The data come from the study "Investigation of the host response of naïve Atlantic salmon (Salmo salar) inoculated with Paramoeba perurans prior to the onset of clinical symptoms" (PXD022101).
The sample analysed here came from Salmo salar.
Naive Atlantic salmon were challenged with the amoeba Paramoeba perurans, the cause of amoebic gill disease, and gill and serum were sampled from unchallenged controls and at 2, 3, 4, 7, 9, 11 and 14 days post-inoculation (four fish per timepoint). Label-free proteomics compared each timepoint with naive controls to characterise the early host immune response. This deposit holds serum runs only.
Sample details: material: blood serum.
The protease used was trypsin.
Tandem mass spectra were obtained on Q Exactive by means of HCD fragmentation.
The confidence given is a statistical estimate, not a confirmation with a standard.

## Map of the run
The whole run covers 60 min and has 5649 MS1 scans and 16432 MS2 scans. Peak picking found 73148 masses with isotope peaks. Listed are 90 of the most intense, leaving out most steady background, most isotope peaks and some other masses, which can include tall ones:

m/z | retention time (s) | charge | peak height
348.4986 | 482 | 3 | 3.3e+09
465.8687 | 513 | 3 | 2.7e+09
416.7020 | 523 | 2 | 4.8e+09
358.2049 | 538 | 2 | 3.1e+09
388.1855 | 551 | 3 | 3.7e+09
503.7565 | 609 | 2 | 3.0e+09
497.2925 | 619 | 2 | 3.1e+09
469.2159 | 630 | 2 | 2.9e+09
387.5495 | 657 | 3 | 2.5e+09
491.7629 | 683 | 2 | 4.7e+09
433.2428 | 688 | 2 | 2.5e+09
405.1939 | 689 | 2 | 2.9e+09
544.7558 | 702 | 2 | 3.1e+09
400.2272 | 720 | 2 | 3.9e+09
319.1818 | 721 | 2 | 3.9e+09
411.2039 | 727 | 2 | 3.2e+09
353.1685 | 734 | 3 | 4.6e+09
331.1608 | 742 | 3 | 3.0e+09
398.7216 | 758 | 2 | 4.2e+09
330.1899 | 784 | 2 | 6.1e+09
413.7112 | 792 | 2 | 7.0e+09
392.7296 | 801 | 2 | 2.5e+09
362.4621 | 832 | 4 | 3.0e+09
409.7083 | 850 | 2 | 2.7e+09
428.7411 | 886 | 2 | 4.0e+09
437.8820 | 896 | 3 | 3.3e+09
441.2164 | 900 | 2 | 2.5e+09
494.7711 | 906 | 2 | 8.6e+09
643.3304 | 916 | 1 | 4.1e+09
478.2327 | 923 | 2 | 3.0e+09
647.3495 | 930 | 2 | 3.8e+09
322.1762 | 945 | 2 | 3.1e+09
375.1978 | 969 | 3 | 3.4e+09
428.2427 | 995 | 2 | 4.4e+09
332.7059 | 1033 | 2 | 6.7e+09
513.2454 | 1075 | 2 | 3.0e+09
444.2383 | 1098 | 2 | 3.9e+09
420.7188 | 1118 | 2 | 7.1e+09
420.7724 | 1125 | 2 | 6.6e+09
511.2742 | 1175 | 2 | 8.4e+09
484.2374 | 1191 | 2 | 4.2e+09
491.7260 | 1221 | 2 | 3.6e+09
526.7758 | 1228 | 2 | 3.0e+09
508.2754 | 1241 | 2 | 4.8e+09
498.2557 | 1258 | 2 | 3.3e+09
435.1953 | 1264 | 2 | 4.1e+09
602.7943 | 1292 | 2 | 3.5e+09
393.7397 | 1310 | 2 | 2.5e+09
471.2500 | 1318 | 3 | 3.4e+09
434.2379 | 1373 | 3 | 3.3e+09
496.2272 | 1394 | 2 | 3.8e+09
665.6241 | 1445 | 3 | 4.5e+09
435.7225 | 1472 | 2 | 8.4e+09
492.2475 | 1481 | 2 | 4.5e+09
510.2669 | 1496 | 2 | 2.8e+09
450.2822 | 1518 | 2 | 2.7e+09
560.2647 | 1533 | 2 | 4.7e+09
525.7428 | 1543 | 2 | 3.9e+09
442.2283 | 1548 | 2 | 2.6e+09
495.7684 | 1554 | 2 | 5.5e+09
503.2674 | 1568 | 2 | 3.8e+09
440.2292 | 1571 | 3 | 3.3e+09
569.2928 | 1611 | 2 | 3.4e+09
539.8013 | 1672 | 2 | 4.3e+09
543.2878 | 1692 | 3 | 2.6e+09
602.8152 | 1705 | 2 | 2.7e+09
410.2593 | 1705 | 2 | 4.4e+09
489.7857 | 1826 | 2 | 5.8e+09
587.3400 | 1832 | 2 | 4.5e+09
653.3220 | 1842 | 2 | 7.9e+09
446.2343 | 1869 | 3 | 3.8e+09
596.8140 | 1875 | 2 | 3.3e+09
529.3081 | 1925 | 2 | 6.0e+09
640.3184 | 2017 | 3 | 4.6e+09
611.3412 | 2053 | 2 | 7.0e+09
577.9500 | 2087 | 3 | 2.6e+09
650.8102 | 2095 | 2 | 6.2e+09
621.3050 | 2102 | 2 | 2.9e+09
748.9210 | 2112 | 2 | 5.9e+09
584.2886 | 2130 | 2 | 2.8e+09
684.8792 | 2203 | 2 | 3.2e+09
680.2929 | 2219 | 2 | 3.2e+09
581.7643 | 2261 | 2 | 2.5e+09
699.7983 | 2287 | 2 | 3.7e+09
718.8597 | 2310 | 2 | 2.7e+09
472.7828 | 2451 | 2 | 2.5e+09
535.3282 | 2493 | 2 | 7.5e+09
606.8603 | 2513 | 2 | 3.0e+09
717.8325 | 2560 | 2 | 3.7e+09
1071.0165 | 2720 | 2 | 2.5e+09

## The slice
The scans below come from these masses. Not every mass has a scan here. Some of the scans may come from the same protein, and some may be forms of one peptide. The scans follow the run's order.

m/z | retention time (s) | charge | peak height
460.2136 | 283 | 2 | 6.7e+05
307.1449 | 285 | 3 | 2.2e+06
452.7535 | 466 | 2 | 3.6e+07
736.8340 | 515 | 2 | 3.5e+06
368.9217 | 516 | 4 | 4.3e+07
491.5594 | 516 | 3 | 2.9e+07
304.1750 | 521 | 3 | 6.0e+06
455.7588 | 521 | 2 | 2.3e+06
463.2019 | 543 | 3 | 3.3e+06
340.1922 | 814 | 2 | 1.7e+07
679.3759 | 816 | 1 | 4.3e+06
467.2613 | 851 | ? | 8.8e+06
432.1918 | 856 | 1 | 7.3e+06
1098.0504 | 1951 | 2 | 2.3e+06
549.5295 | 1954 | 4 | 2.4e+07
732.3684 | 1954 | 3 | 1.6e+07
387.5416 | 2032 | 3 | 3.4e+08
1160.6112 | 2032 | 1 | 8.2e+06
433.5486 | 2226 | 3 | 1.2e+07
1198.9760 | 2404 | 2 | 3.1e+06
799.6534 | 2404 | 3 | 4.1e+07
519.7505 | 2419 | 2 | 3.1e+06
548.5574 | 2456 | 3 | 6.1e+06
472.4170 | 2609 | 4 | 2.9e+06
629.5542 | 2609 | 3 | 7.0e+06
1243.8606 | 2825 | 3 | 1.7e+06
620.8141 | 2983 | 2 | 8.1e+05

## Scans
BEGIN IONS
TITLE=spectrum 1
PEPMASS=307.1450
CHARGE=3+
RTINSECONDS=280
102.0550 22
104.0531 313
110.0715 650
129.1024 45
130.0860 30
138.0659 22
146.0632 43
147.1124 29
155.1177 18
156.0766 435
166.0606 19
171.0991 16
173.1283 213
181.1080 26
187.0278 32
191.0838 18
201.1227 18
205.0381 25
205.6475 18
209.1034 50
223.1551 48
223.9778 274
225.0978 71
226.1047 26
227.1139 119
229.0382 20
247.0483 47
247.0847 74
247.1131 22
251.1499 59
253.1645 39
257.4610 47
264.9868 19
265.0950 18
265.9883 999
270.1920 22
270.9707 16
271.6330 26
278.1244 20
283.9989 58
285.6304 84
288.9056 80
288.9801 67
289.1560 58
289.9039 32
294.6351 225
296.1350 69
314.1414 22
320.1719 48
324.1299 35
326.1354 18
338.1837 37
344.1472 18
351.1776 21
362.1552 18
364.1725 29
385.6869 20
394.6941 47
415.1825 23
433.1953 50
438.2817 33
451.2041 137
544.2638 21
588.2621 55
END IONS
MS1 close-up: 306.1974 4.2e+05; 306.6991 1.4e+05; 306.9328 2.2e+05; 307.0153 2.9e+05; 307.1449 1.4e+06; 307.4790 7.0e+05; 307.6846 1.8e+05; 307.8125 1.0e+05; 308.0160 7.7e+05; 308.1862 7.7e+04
Best match: MSLHSHAH
Match probability: 0.99
What each peak is: y1+ = 156.0766 | y2+ = 227.1139 | y3+ = 364.1725 | y4+ = 451.2041 | y4++ = 226.1047 | y5+ = 588.2621 | y5++ = 294.6351 | y6++ = 351.1776 | y7++ = 394.6941 | y1-H2O+ = 138.0659 | y2-H2O+ = 209.1034 | y4-H2O+ = 433.1953 | y5-H2O++ = 285.6304 | y7-H2O++ = 385.6869 | a2+ = 191.0838 | int SL-CO = 173.1283 | int SL = 201.1227 | int LH-CO = 223.1551 | int HS = 225.0978 | int LH = 251.1499 | int SHA-H2O = 278.1244 | int SHA = 296.1350 | int SLH-H2O = 320.1719 | int SLH = 338.1837 | int HSH-H2O = 344.1472 | int HSH = 362.1552 | immonium M = 104.0531 | immonium H = 110.0715

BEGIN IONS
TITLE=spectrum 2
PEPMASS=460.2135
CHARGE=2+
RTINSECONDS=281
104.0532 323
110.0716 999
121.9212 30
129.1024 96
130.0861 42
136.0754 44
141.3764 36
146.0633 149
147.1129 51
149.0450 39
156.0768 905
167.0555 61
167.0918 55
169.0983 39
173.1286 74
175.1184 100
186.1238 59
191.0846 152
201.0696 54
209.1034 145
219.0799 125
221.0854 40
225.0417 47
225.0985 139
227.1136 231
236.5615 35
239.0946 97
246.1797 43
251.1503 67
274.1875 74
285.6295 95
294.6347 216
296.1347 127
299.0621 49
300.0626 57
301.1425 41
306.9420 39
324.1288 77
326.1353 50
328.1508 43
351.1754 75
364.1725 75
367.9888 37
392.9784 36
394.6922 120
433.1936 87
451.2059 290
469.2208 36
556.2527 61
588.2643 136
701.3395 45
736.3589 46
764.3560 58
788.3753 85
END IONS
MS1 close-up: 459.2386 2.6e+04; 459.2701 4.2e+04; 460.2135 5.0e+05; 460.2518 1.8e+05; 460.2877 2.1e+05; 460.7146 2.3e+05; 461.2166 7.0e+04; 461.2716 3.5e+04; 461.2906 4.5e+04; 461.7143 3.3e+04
Same neutral mass as scan 1, in a different charge state and at about the same time. Shared peaks include that scan's y1+, y2+, y3+, y4+, y5+, y5++, y6++ and y7++.
Best match: MSLHSHAH
Match probability: 0.99
What each peak is: y1+ = 156.0768 | y2+ = 227.1136 | y3+ = 364.1725 | y4+ = 451.2059 | y5+ = 588.2643 | y5++ = 294.6347 | y6+ = 701.3395 | y6++ = 351.1754 | y7+ = 788.3753 | y7++ = 394.6922 | b2+ = 219.0799 | b4+ = 469.2208 | b5+ = 556.2527 | b7+ = 764.3560 | y2-H2O+ = 209.1034 | y4-H2O+ = 433.1936 | y5-H2O++ = 285.6295 | b2-H2O+ = 201.0696 | a2+ = 191.0846 | a7+ = 736.3589 | int HS = 225.0985 | int LH = 251.1503 | int SHA = 296.1347 | immonium M = 104.0532 | immonium H = 110.0716

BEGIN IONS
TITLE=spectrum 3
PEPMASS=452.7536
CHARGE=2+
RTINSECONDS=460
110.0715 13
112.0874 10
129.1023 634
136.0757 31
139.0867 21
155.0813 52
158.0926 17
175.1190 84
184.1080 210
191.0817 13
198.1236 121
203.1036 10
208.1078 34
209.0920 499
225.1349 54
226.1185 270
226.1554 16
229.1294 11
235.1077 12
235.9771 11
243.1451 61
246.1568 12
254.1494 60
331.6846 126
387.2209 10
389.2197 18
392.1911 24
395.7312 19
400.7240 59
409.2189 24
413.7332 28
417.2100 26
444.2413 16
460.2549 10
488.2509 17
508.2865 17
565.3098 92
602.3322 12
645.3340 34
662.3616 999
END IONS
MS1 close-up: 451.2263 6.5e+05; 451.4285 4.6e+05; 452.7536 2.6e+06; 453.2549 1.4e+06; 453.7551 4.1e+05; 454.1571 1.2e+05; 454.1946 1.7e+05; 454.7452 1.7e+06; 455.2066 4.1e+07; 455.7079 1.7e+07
Best match: NKPGVYAR
Match probability: 0.99
What each peak is: y1+ = 175.1190 | y2+ = 246.1568 | y3+ = 409.2189 | y4+ = 508.2865 | y5+ = 565.3098 | y6+ = 662.3616 | y6++ = 331.6846 | y7++ = 395.7312 | b2+ = 243.1451 | y1-NH3+ = 158.0926 | y2-NH3+ = 229.1294 | y3-NH3+ = 392.1911 | y6-NH3+ = 645.3340 | y7-NH3++ = 387.2209 | b2-H2O+ = 225.1349 | b2-NH3+ = 226.1185 | p-NH3++ = 444.2413 | int PG = 155.0813 | int KP = 226.1554 | int YA = 235.1077 | int PGV = 254.1494 | int PGVY = 417.2100 | int PGVYA = 488.2509 | immonium R-NH3 = 112.0874 | immonium Y = 136.0757

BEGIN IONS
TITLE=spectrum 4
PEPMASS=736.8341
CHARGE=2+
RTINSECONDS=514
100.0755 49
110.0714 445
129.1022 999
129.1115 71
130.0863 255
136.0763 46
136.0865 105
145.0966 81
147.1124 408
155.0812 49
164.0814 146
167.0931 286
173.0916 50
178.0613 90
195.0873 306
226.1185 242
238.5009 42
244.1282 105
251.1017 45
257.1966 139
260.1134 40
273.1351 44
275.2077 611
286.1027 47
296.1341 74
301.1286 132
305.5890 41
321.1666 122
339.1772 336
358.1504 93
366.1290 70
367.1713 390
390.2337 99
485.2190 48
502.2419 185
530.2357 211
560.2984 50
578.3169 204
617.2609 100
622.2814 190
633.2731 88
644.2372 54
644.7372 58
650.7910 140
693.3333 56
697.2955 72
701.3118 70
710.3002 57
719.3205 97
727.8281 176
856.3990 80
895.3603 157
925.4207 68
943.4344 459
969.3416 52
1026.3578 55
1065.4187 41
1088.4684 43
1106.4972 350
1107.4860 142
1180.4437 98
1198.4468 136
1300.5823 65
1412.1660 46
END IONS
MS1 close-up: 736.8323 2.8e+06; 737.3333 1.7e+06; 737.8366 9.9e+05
Best match: ATGHYSYDSTDKK
Match probability: 0.99
What each peak is: y1+ = 147.1124 | y2+ = 275.2077 | y3+ = 390.2337 | y5+ = 578.3169 | y6+ = 693.3333 | y7+ = 856.3990 | y8+ = 943.4344 | y9+ = 1106.4972 | y10++ = 622.2814 | y11+ = 1300.5823 | y11++ = 650.7910 | y12++ = 701.3118 | b2+ = 173.0916 | b4+ = 367.1713 | b5+ = 530.2357 | b6+ = 617.2609 | b8+ = 895.3603 | b11+ = 1198.4468 | y1-H2O+ = 129.1022 | y1-NH3+ = 130.0863 | y2-H2O+ = 257.1966 | y5-H2O+ = 560.2984 | y8-H2O+ = 925.4207 | b2-H2O+ = 155.0812 | b10-H2O+ = 1065.4187 | b11-H2O+ = 1180.4437 | a2+ = 145.0966 | a4+ = 339.1772 | a5+ = 502.2419 | p-H2O++ = 727.8281 | int GH-CO = 167.0931 | int GH = 195.0873 | int DK = 244.1282 | int YS = 251.1017 | int HY-CO = 273.1351 | int TGH = 296.1341 | int HY = 301.1286 | int GHY = 358.1504 | int SYD = 366.1290 | immonium H = 110.0714 | immonium Y = 136.0763

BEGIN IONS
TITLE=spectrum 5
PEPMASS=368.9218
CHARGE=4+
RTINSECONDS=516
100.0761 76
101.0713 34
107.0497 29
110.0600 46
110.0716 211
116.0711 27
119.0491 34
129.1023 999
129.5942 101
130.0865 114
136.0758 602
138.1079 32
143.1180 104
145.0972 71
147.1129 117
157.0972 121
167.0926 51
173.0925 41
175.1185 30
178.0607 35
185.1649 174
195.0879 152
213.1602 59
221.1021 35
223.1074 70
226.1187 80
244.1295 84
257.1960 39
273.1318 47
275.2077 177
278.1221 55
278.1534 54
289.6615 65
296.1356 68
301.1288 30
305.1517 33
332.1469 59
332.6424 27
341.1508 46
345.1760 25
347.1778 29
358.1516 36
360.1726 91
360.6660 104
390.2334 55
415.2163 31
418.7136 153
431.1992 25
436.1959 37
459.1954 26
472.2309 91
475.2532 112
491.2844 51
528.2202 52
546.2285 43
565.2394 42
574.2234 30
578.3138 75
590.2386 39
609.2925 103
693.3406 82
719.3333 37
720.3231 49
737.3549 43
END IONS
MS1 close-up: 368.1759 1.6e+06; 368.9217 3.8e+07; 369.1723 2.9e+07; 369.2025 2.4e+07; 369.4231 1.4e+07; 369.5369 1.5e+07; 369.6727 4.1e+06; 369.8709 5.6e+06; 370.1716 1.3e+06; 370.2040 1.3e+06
The same neutral mass as scan 4, in a different charge state and at about the same time. The peaks in common include scan 4's b2+, y1+, y2+, y3+, y5+ and y6+.
Best match: ATGHYSYDSTDKK
Match probability: 0.99
What each peak is: y1+ = 147.1129 | y2+ = 275.2077 | y2++ = 138.1079 | y3+ = 390.2334 | y4+ = 491.2844 | y5+ = 578.3138 | y5++ = 289.6615 | y6+ = 693.3406 | y6++ = 347.1778 | y8++ = 472.2309 | b2+ = 173.0925 | y1-H2O+ = 129.1023 | y1-NH3+ = 130.0865 | y2-H2O+ = 257.1960 | y2-NH3++ = 129.5942 | a2+ = 145.0972 | int TGH = 296.1356 | int TDK = 345.1760 | int GHY = 358.1516 | immonium H = 110.0716 | immonium Y = 136.0758

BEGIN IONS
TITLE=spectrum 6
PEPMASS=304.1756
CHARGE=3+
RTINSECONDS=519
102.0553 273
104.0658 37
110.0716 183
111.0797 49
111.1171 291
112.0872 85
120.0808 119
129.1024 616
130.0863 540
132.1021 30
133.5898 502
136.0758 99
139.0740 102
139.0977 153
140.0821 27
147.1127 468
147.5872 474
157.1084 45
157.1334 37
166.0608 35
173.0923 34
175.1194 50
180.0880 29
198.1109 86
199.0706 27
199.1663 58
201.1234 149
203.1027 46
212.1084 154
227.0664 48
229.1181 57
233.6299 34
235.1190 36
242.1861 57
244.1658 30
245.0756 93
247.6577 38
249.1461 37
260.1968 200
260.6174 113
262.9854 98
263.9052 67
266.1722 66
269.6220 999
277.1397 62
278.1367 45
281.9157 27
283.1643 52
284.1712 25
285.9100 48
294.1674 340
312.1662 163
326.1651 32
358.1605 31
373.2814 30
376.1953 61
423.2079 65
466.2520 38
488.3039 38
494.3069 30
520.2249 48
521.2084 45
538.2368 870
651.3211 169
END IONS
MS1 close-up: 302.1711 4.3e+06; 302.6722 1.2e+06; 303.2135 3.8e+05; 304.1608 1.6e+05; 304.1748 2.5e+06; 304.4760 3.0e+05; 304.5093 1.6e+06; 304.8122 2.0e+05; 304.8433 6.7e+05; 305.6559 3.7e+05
Best match: RHEDILK
Match probability: 0.99
What each peak is: y1+ = 147.1127 | y2+ = 260.1968 | y3+ = 373.2814 | y4+ = 488.3039 | b2+ = 294.1674 | b2++ = 147.5872 | b3+ = 423.2079 | b3++ = 212.1084 | b4+ = 538.2368 | b4++ = 269.6220 | b5+ = 651.3211 | b5++ = 326.1651 | y1-H2O+ = 129.1024 | y1-NH3+ = 130.0863 | y2-H2O+ = 242.1861 | b2-NH3+ = 277.1397 | b2-NH3++ = 139.0740 | b3-H2O++ = 203.1027 | b4-H2O+ = 520.2249 | b4-NH3+ = 521.2084 | b4-H2O++ = 260.6174 | a2+ = 266.1722 | int DI-CO = 201.1234 | int ED-H2O = 227.0664 | int DI = 229.1181 | int ED = 245.0756 | int EDI = 358.1605 | immonium E = 102.0553 | immonium H = 110.0716 | immonium R-NH3 = 112.0872

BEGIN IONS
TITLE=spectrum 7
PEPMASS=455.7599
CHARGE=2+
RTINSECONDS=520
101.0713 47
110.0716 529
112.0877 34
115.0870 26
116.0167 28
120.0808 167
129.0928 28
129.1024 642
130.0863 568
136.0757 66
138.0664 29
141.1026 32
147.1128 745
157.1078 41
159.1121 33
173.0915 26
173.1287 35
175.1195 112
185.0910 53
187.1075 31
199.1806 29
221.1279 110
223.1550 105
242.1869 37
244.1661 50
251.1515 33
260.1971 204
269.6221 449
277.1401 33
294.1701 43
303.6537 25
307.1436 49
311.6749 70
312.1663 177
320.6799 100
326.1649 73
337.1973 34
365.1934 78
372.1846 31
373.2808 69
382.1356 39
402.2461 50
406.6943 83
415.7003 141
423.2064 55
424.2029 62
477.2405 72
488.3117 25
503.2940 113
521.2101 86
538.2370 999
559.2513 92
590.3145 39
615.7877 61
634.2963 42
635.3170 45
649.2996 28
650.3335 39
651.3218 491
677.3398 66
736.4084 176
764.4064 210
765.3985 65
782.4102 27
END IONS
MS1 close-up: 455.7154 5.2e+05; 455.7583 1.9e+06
The same neutral mass as scan 6, at another charge and at about the same time. Shared peaks include scan 6's b4+, b4++, b5+, b5++, y1+, y2+, y3+ and y4+.
Best match: RHEDILK
Match probability: 0.99
What each peak is: y1+ = 147.1128 | y2+ = 260.1971 | y3+ = 373.2808 | y4+ = 488.3117 | b2+ = 294.1701 | b3+ = 423.2064 | b4+ = 538.2370 | b4++ = 269.6221 | b5+ = 651.3218 | b5++ = 326.1649 | b6+ = 764.4064 | y1-H2O+ = 129.1024 | y1-NH3+ = 130.0863 | y2-H2O+ = 242.1869 | b2-NH3+ = 277.1401 | b4-NH3+ = 521.2101 | b5-NH3+ = 634.2963 | a6+ = 736.4084 | int HED = 382.1356 | immonium H = 110.0716 | immonium R-NH3 = 112.0877

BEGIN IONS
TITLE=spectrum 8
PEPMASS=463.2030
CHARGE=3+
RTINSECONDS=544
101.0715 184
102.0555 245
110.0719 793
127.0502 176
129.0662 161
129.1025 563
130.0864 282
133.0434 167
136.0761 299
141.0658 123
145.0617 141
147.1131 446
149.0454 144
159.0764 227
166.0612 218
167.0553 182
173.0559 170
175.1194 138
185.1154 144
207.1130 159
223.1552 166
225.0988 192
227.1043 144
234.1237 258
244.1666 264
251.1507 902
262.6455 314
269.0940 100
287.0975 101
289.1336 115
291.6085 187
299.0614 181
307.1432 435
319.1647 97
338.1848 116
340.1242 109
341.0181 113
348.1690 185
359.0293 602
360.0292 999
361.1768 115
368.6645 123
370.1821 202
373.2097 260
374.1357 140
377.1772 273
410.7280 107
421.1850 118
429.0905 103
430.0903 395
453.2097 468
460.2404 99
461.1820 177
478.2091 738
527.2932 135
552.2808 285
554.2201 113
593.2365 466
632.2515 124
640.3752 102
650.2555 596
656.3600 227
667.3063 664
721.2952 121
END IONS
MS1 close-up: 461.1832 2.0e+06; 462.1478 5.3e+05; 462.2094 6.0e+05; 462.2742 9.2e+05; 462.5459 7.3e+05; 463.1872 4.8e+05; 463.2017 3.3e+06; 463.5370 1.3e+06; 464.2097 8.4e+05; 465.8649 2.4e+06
Best match: LHSDVDAGDGNC(+57.02)K
Match probability: 0.99
What each peak is: y1+ = 147.1131 | y2+ = 307.1432 | y3+ = 421.1850 | y4+ = 478.2091 | y5+ = 593.2365 | y6+ = 650.2555 | y7+ = 721.2952 | b2+ = 251.1507 | b3+ = 338.1848 | b4+ = 453.2097 | b5+ = 552.2808 | b6+ = 667.3063 | y1-H2O+ = 129.1025 | y1-NH3+ = 130.0864 | y2-H2O+ = 289.1336 | y4-NH3+ = 461.1820 | y6-H2O+ = 632.2515 | a2+ = 223.1552 | int AG-CO = 101.0715 | int AG = 129.0662 | int GD-CO = 145.0617 | int GD = 173.0559 | int HS = 225.0988 | int DGN = 287.0975 | int HSD = 340.1242 | immonium H = 110.0719 | immonium C(cam) = 133.0434

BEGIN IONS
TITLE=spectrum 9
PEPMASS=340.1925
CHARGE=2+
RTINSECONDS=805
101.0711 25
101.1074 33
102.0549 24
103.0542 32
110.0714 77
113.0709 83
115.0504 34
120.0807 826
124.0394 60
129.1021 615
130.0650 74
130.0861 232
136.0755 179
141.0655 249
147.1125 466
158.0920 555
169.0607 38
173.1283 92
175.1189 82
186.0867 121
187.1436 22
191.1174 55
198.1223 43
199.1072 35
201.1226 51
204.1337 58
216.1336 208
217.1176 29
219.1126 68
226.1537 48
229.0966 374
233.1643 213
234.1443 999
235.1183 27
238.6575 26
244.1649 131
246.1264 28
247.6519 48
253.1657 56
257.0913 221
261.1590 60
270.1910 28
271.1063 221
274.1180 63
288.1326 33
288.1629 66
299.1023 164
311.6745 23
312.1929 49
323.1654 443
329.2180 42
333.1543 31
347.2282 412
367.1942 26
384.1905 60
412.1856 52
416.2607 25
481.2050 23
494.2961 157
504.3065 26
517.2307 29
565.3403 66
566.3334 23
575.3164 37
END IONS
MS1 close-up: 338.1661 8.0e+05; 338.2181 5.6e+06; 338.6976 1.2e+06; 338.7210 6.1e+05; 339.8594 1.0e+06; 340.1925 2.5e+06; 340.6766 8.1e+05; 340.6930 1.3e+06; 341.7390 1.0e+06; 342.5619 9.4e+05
Best match: GAGFLSK
Match probability: 0.85
What each peak is: y1+ = 147.1125 | y2+ = 234.1443 | y3+ = 347.2282 | y4+ = 494.2961 | y4++ = 247.6519 | b3+ = 186.0867 | b4+ = 333.1543 | y1-H2O+ = 129.1021 | y1-NH3+ = 130.0861 | y2-H2O+ = 216.1336 | y2-NH3+ = 217.1176 | y3-H2O+ = 329.2180 | a2+ = 101.0711 | a3+ = 158.0920 | int LS-CO = 173.1283 | int LS = 201.1226 | int FL-CO = 233.1643 | int FL = 261.1590 | immonium K = 101.1074 | immonium F = 120.0807

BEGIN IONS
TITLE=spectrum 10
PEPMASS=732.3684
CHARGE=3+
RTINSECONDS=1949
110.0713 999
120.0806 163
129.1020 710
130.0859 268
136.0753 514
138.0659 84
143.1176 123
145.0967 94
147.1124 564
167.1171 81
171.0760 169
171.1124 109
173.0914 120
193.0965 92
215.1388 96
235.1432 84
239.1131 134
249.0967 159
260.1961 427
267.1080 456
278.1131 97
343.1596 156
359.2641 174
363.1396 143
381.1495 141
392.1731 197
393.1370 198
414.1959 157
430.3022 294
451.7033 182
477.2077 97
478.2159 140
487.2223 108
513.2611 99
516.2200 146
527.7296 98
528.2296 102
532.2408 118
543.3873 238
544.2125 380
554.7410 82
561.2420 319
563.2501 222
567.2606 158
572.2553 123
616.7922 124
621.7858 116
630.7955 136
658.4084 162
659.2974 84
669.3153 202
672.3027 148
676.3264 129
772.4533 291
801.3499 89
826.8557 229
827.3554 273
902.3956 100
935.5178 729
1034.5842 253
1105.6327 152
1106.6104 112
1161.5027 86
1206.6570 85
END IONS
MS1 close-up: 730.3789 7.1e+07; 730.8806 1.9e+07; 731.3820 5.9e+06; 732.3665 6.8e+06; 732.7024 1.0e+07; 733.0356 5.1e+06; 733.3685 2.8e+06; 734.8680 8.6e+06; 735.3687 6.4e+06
Best match: HENYKETSTAVYNDIAVLK
Match probability: 0.99
What each peak is: y1+ = 147.1124 | y2+ = 260.1961 | y3+ = 359.2641 | y4+ = 430.3022 | y5+ = 543.3873 | y6+ = 658.4084 | y7+ = 772.4533 | y8+ = 935.5178 | y9+ = 1034.5842 | y10+ = 1105.6327 | y11+ = 1206.6570 | b2+ = 267.1080 | b3+ = 381.1495 | b4+ = 544.2125 | b5+ = 672.3027 | b6+ = 801.3499 | b7+ = 902.3956 | b7++ = 451.7033 | b10+ = 1161.5027 | b11++ = 630.7955 | b14++ = 826.8557 | y1-H2O+ = 129.1020 | y1-NH3+ = 130.0859 | b2-H2O+ = 249.0967 | b3-H2O+ = 363.1396 | b6-H2O++ = 392.1731 | b10-H2O++ = 572.2553 | b11-H2O++ = 621.7858 | a2+ = 239.1131 | a4+ = 516.2200 | int AV-CO = 143.1176 | int TA-CO = 145.0967 | int AV = 171.1124 | int TA = 173.0914 | int NY = 278.1131 | int NDI = 343.1596 | int YND = 393.1370 | int NDIA = 414.1959 | immonium H = 110.0713 | immonium Y = 136.0753 | b14++ isotope = 827.3554

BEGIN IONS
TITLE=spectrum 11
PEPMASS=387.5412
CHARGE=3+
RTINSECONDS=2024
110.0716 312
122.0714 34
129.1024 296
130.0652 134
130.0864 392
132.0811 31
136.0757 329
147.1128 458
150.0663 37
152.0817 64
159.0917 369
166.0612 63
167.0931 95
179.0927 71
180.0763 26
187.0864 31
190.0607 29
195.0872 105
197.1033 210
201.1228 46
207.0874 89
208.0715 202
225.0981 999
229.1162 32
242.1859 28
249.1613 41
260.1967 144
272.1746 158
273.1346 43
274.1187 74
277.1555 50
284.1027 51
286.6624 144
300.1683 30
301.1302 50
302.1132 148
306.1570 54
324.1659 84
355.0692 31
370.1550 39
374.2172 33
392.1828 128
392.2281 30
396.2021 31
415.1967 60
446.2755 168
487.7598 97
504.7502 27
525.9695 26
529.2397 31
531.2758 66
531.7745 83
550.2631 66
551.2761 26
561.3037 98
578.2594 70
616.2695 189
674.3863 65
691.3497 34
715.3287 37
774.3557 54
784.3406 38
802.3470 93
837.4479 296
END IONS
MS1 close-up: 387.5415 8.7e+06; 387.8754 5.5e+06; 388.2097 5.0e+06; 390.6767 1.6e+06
Best match: VSHYLDWIK
Match probability: 0.99
What each peak is: y1+ = 147.1128 | y2+ = 260.1967 | y3+ = 446.2755 | y4+ = 561.3037 | y5+ = 674.3863 | y6+ = 837.4479 | y7++ = 487.7598 | y8++ = 531.2758 | b3+ = 324.1659 | y1-H2O+ = 129.1024 | y1-NH3+ = 130.0864 | y2-H2O+ = 242.1859 | b3-H2O+ = 306.1570 | int YLD = 392.1828 | int LDW = 415.1967 | int HYLD = 529.2397 | int YLDW = 578.2594 | immonium H = 110.0716 | immonium Y = 136.0757 | immonium W = 159.0917 | y8++ isotope = 531.7745

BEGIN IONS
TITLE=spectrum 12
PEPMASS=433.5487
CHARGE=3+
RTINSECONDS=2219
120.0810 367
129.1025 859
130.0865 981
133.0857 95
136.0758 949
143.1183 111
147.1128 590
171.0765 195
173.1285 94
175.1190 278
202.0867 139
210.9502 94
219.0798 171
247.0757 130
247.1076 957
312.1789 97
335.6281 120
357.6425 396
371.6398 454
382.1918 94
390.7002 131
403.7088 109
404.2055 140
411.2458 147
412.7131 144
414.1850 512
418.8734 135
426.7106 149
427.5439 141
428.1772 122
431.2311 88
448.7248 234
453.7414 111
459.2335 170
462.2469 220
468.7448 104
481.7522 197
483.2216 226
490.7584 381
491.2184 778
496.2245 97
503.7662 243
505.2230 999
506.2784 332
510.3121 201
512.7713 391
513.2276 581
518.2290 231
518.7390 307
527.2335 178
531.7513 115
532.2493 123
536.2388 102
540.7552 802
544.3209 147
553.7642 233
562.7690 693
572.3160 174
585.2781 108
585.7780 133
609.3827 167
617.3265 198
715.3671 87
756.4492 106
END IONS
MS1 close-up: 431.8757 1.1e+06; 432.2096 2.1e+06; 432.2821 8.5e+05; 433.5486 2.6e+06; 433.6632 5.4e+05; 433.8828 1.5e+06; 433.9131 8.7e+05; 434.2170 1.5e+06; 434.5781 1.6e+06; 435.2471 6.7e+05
Best match: none found

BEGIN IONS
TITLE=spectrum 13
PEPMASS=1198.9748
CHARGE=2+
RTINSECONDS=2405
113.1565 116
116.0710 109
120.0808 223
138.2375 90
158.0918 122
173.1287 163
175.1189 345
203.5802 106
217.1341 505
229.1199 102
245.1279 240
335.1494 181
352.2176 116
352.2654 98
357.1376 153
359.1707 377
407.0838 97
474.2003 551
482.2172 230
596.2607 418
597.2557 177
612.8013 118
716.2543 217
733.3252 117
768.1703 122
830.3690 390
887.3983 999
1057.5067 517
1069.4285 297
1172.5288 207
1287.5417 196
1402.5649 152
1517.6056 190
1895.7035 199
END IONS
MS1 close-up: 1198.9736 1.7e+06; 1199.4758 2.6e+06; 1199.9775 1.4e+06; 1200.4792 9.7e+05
Best match: GSDPFNDFDDDDGLGPHNFC(+57.02)R
Match probability: 0.99
What each peak is: y1+ = 175.1189 | y2+ = 335.1494 | y3+ = 482.2172 | y4+ = 596.2607 | y5+ = 733.3252 | y6+ = 830.3690 | y7+ = 887.3983 | y9+ = 1057.5067 | y10+ = 1172.5288 | y11+ = 1287.5417 | y12+ = 1402.5649 | y13+ = 1517.6056 | y18++ = 1069.4285 | b4+ = 357.1376 | y1-NH3+ = 158.0918 | b7-NH3+ = 716.2543 | int PF-CO = 217.1341 | int PF = 245.1279 | int PFN = 359.1707 | int DPFN = 474.2003 | immonium F = 120.0808

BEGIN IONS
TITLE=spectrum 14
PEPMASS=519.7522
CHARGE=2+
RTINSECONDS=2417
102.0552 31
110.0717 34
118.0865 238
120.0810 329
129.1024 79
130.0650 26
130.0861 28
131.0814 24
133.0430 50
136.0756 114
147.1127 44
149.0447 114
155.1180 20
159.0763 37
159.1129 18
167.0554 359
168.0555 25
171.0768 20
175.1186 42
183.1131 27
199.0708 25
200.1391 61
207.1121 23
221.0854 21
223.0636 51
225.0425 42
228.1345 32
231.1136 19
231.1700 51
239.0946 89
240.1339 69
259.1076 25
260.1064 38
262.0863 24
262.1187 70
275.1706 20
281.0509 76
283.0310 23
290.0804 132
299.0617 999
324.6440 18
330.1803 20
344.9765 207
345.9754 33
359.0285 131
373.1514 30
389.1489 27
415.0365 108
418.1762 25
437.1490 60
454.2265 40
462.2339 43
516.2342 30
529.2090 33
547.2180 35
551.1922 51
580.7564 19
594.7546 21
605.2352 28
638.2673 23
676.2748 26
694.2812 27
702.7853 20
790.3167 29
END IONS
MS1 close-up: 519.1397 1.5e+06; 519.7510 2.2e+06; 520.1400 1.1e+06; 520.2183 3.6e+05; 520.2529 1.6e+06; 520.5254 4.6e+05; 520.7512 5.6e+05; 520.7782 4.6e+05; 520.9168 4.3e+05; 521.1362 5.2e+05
Best match: ASVC(+57.02)EFNIV
Match probability: 0.99
What each peak is: y1+ = 118.0865 | y2+ = 231.1700 | b2+ = 159.0763 | b4+ = 418.1762 | b5+ = 547.2180 | b6+ = 694.2812 | b3-H2O+ = 240.1339 | b5-H2O+ = 529.2090 | b6-H2O+ = 676.2748 | b7-H2O+ = 790.3167 | a2+ = 131.0814 | immonium E = 102.0552 | immonium F = 120.0810 | immonium C(cam) = 133.0430

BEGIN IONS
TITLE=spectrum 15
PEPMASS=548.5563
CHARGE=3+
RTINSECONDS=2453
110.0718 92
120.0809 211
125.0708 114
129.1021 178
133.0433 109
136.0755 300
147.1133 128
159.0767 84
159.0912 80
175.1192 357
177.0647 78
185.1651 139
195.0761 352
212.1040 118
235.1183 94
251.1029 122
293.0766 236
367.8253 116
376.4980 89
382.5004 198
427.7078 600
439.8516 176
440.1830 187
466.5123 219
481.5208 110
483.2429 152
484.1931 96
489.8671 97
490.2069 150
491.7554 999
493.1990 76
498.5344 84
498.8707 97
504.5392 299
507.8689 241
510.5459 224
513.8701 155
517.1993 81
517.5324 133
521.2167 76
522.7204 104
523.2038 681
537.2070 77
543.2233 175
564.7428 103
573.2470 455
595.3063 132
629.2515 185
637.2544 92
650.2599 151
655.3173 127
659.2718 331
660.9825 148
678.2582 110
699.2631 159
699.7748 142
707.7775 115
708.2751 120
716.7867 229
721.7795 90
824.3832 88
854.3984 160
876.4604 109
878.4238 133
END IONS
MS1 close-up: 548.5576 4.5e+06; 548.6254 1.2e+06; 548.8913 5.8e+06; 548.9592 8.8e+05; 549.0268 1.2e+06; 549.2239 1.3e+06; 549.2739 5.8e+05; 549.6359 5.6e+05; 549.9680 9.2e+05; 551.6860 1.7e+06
Best match: unknown

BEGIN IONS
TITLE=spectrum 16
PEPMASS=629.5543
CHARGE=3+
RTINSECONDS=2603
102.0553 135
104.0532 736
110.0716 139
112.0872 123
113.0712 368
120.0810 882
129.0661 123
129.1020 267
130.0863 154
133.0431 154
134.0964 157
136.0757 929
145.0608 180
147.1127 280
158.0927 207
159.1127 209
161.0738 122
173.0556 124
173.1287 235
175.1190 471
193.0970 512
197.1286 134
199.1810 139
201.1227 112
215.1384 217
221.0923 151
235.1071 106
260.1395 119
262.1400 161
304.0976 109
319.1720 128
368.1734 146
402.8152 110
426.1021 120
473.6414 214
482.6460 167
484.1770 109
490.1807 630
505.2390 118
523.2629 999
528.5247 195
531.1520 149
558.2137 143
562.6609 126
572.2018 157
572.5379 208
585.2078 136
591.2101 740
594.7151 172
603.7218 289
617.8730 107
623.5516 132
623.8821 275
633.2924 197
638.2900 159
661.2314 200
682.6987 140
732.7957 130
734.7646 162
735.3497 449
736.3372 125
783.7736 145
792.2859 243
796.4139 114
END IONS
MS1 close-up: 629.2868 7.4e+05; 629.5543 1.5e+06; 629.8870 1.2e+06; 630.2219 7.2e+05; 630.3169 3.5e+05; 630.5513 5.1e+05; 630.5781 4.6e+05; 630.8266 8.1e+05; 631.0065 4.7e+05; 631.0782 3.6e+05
Best match: DGMDFDC(+57.02)LC(+57.02)PDGFSGR, carrying a calcium ion in place of two protons (+37.947 Da) at an undetermined site
Match probability: 0.90
What each peak is: y1+ = 175.1190 | y3+ = 319.1720 | y5+ = 523.2629 | y5++ = 262.1400 | y6+ = 638.2900 | y7+ = 735.3497 | y7++ = 368.1734 | y11++ = 661.2314 | y12++ = 734.7646 | y13++ = 792.2859 | y13+++ = 528.5247 | y14+++ = 572.2018 | y15+++ = 591.2101 | b2+ = 173.0556 | b3+ = 304.0976 | y1-NH3+ = 158.0927 | y13-NH3++ = 783.7736 | a2+ = 145.0608 | p-H2O+++ = 623.5516 | p-NH3+++ = 623.8821 | immonium M = 104.0532 | immonium R-NH3 = 112.0872 | immonium F = 120.0810 | immonium C(cam) = 133.0431 | y14+++ isotope = 572.5379

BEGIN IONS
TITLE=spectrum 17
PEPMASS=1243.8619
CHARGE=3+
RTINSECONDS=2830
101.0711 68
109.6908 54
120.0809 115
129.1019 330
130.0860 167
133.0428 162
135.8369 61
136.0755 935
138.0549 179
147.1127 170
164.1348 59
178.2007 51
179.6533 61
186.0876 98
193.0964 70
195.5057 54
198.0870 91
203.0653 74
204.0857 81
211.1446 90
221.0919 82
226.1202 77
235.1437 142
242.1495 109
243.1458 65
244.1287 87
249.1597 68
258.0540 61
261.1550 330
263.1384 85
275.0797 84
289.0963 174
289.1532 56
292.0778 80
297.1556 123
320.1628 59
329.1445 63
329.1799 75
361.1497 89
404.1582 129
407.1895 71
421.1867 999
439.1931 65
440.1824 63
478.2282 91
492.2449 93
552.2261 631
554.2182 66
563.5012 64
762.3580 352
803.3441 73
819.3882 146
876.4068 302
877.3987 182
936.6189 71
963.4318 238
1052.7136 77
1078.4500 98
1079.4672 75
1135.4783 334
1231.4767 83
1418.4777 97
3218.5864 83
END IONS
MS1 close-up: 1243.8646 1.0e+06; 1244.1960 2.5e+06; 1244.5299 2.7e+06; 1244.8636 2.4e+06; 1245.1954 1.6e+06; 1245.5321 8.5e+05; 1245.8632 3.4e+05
Best match: VYGSAIDNTMFC(+57.02)AGYLQGGVDSC(+57.02)QGDSGGPLMC(+57.02)NK
Match probability: 0.90
What each peak is: y1+ = 147.1127 | y2+ = 261.1550 | y3+ = 421.1867 | y4+ = 552.2261 | y6+ = 762.3580 | y7+ = 819.3882 | y8+ = 876.4068 | y9+ = 963.4318 | y10+ = 1078.4500 | y11+ = 1135.4783 | b2+ = 263.1384 | b3+ = 320.1628 | b4+ = 407.1895 | b5+ = 478.2282 | y1-H2O+ = 129.1019 | y1-NH3+ = 130.0860 | y2-H2O+ = 243.1458 | y2-NH3+ = 244.1287 | y3-NH3+ = 404.1582 | b8-NH3+ = 803.3441 | a2+ = 235.1437 | int QG = 186.0876 | int YG-CO = 193.0964 | int DS = 203.0653 | int PL = 211.1446 | int YG = 221.0919 | int LQ = 242.1495 | int C(+57.02)N = 275.0797 | int C(+57.02)Q = 289.0963 | int MC(+57.02) = 292.0778 | int GGVD = 329.1445 | int GSAI = 329.1799 | immonium Q = 101.0711 | immonium F = 120.0809 | immonium C(cam) = 133.0428 | immonium Y = 136.0755

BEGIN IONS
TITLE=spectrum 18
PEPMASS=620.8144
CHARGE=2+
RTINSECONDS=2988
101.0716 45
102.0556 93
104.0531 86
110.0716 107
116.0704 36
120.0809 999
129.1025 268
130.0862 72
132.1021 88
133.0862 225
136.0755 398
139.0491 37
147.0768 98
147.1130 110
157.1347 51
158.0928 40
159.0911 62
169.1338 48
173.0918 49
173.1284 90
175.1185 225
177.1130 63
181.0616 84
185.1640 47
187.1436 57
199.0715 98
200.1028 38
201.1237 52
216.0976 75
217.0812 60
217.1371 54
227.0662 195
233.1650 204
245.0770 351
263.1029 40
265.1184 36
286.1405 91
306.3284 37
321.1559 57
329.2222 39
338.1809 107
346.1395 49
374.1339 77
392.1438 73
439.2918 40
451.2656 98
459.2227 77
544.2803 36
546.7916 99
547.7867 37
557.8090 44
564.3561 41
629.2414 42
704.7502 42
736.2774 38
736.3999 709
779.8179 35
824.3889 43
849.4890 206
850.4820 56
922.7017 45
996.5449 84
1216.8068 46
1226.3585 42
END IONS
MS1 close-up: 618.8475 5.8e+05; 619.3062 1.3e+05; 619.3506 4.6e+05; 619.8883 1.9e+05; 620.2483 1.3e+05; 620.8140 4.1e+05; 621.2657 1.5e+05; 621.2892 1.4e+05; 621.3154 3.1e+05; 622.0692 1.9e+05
Best match: EDFIDGLLYR
Match probability: 0.99
What each peak is: y1+ = 175.1185 | y2+ = 338.1809 | y3+ = 451.2656 | y4+ = 564.3561 | y6+ = 736.3999 | y7+ = 849.4890 | y8+ = 996.5449 | b2+ = 245.0770 | b3+ = 392.1438 | y1-NH3+ = 158.0928 | y2-NH3+ = 321.1559 | y9-NH3++ = 547.7867 | b2-H2O+ = 227.0662 | b3-H2O+ = 374.1339 | a1+ = 102.0556 | a2+ = 217.0812 | int DF = 263.1029 | int IDG = 286.1405 | immonium F = 120.0809 | immonium Y = 136.0755

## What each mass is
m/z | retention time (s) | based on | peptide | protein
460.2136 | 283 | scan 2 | MSLHSHAH | epd2
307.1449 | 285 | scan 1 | MSLHSHAH | epd2
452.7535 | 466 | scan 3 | NKPGVYAR | habp2
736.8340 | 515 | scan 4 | ATGHYSYDSTDKK | epd2
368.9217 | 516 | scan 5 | ATGHYSYDSTDKK | epd2
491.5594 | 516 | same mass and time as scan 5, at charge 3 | ATGHYSYDSTDKK | epd2
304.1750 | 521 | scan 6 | RHEDILK | habp2
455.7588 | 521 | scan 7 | RHEDILK | habp2
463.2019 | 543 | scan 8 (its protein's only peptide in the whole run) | LHSDVDAGDGNC(+57.02)K | Cadherin-11 (A0A1S3KTK4) (rests on one peptide)
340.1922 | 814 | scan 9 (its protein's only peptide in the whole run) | GAGFLSK | Coronin (A0A1S3SCZ5) (rests on one peptide)
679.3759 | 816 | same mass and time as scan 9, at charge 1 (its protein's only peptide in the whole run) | GAGFLSK | Coronin (A0A1S3SCZ5) (rests on one peptide)
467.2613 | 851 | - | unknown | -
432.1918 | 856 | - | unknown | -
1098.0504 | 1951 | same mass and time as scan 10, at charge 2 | HENYKETSTAVYNDIAVLK | habp2
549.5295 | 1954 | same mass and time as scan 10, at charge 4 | HENYKETSTAVYNDIAVLK | habp2
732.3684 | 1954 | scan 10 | HENYKETSTAVYNDIAVLK | habp2
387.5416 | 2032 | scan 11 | VSHYLDWIK | habp2
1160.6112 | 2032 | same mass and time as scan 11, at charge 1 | VSHYLDWIK | habp2
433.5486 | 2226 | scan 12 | unknown | -
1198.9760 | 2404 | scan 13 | GSDPFNDFDDDDGLGPHNFC(+57.02)R | habp2
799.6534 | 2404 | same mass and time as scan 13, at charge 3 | GSDPFNDFDDDDGLGPHNFC(+57.02)R | habp2
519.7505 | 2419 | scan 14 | ASVC(+57.02)EFNIV | TETN
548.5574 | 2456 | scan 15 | unknown | -
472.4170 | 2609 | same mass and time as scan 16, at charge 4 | DGMDFDC(+57.02)LC(+57.02)PDGFSGR, carrying a calcium ion in place of two protons (+37.947 Da) at an undetermined site | habp2
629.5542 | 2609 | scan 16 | DGMDFDC(+57.02)LC(+57.02)PDGFSGR with a calcium ion in place of two protons (+37.947 Da); the site is not settled | habp2
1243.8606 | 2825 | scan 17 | VYGSAIDNTMFC(+57.02)AGYLQGGVDSC(+57.02)QGDSGGPLMC(+57.02)NK | habp2
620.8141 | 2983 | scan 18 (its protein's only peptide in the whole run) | EDFIDGLLYR | Protein phosphatase 1 regulatory subunit 14B (A0A1S3M8P2) (rests on one peptide)

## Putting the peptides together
- Scans 1, 2, 4 and 5: 2 peptides of Ependymin-2 (epd2, P28772). These scans cover residues 50-62 and 103-110 of its 221 residues.
- Scans 3, 6, 7, 10, 11, 13, 16 and 17: 7 peptides of trypsin (habp2, A0A1S3N3C0). These scans cover residues 46-52, 174-189, 233-253, 462-480, 547-581 and 601-617 of its 623 residues.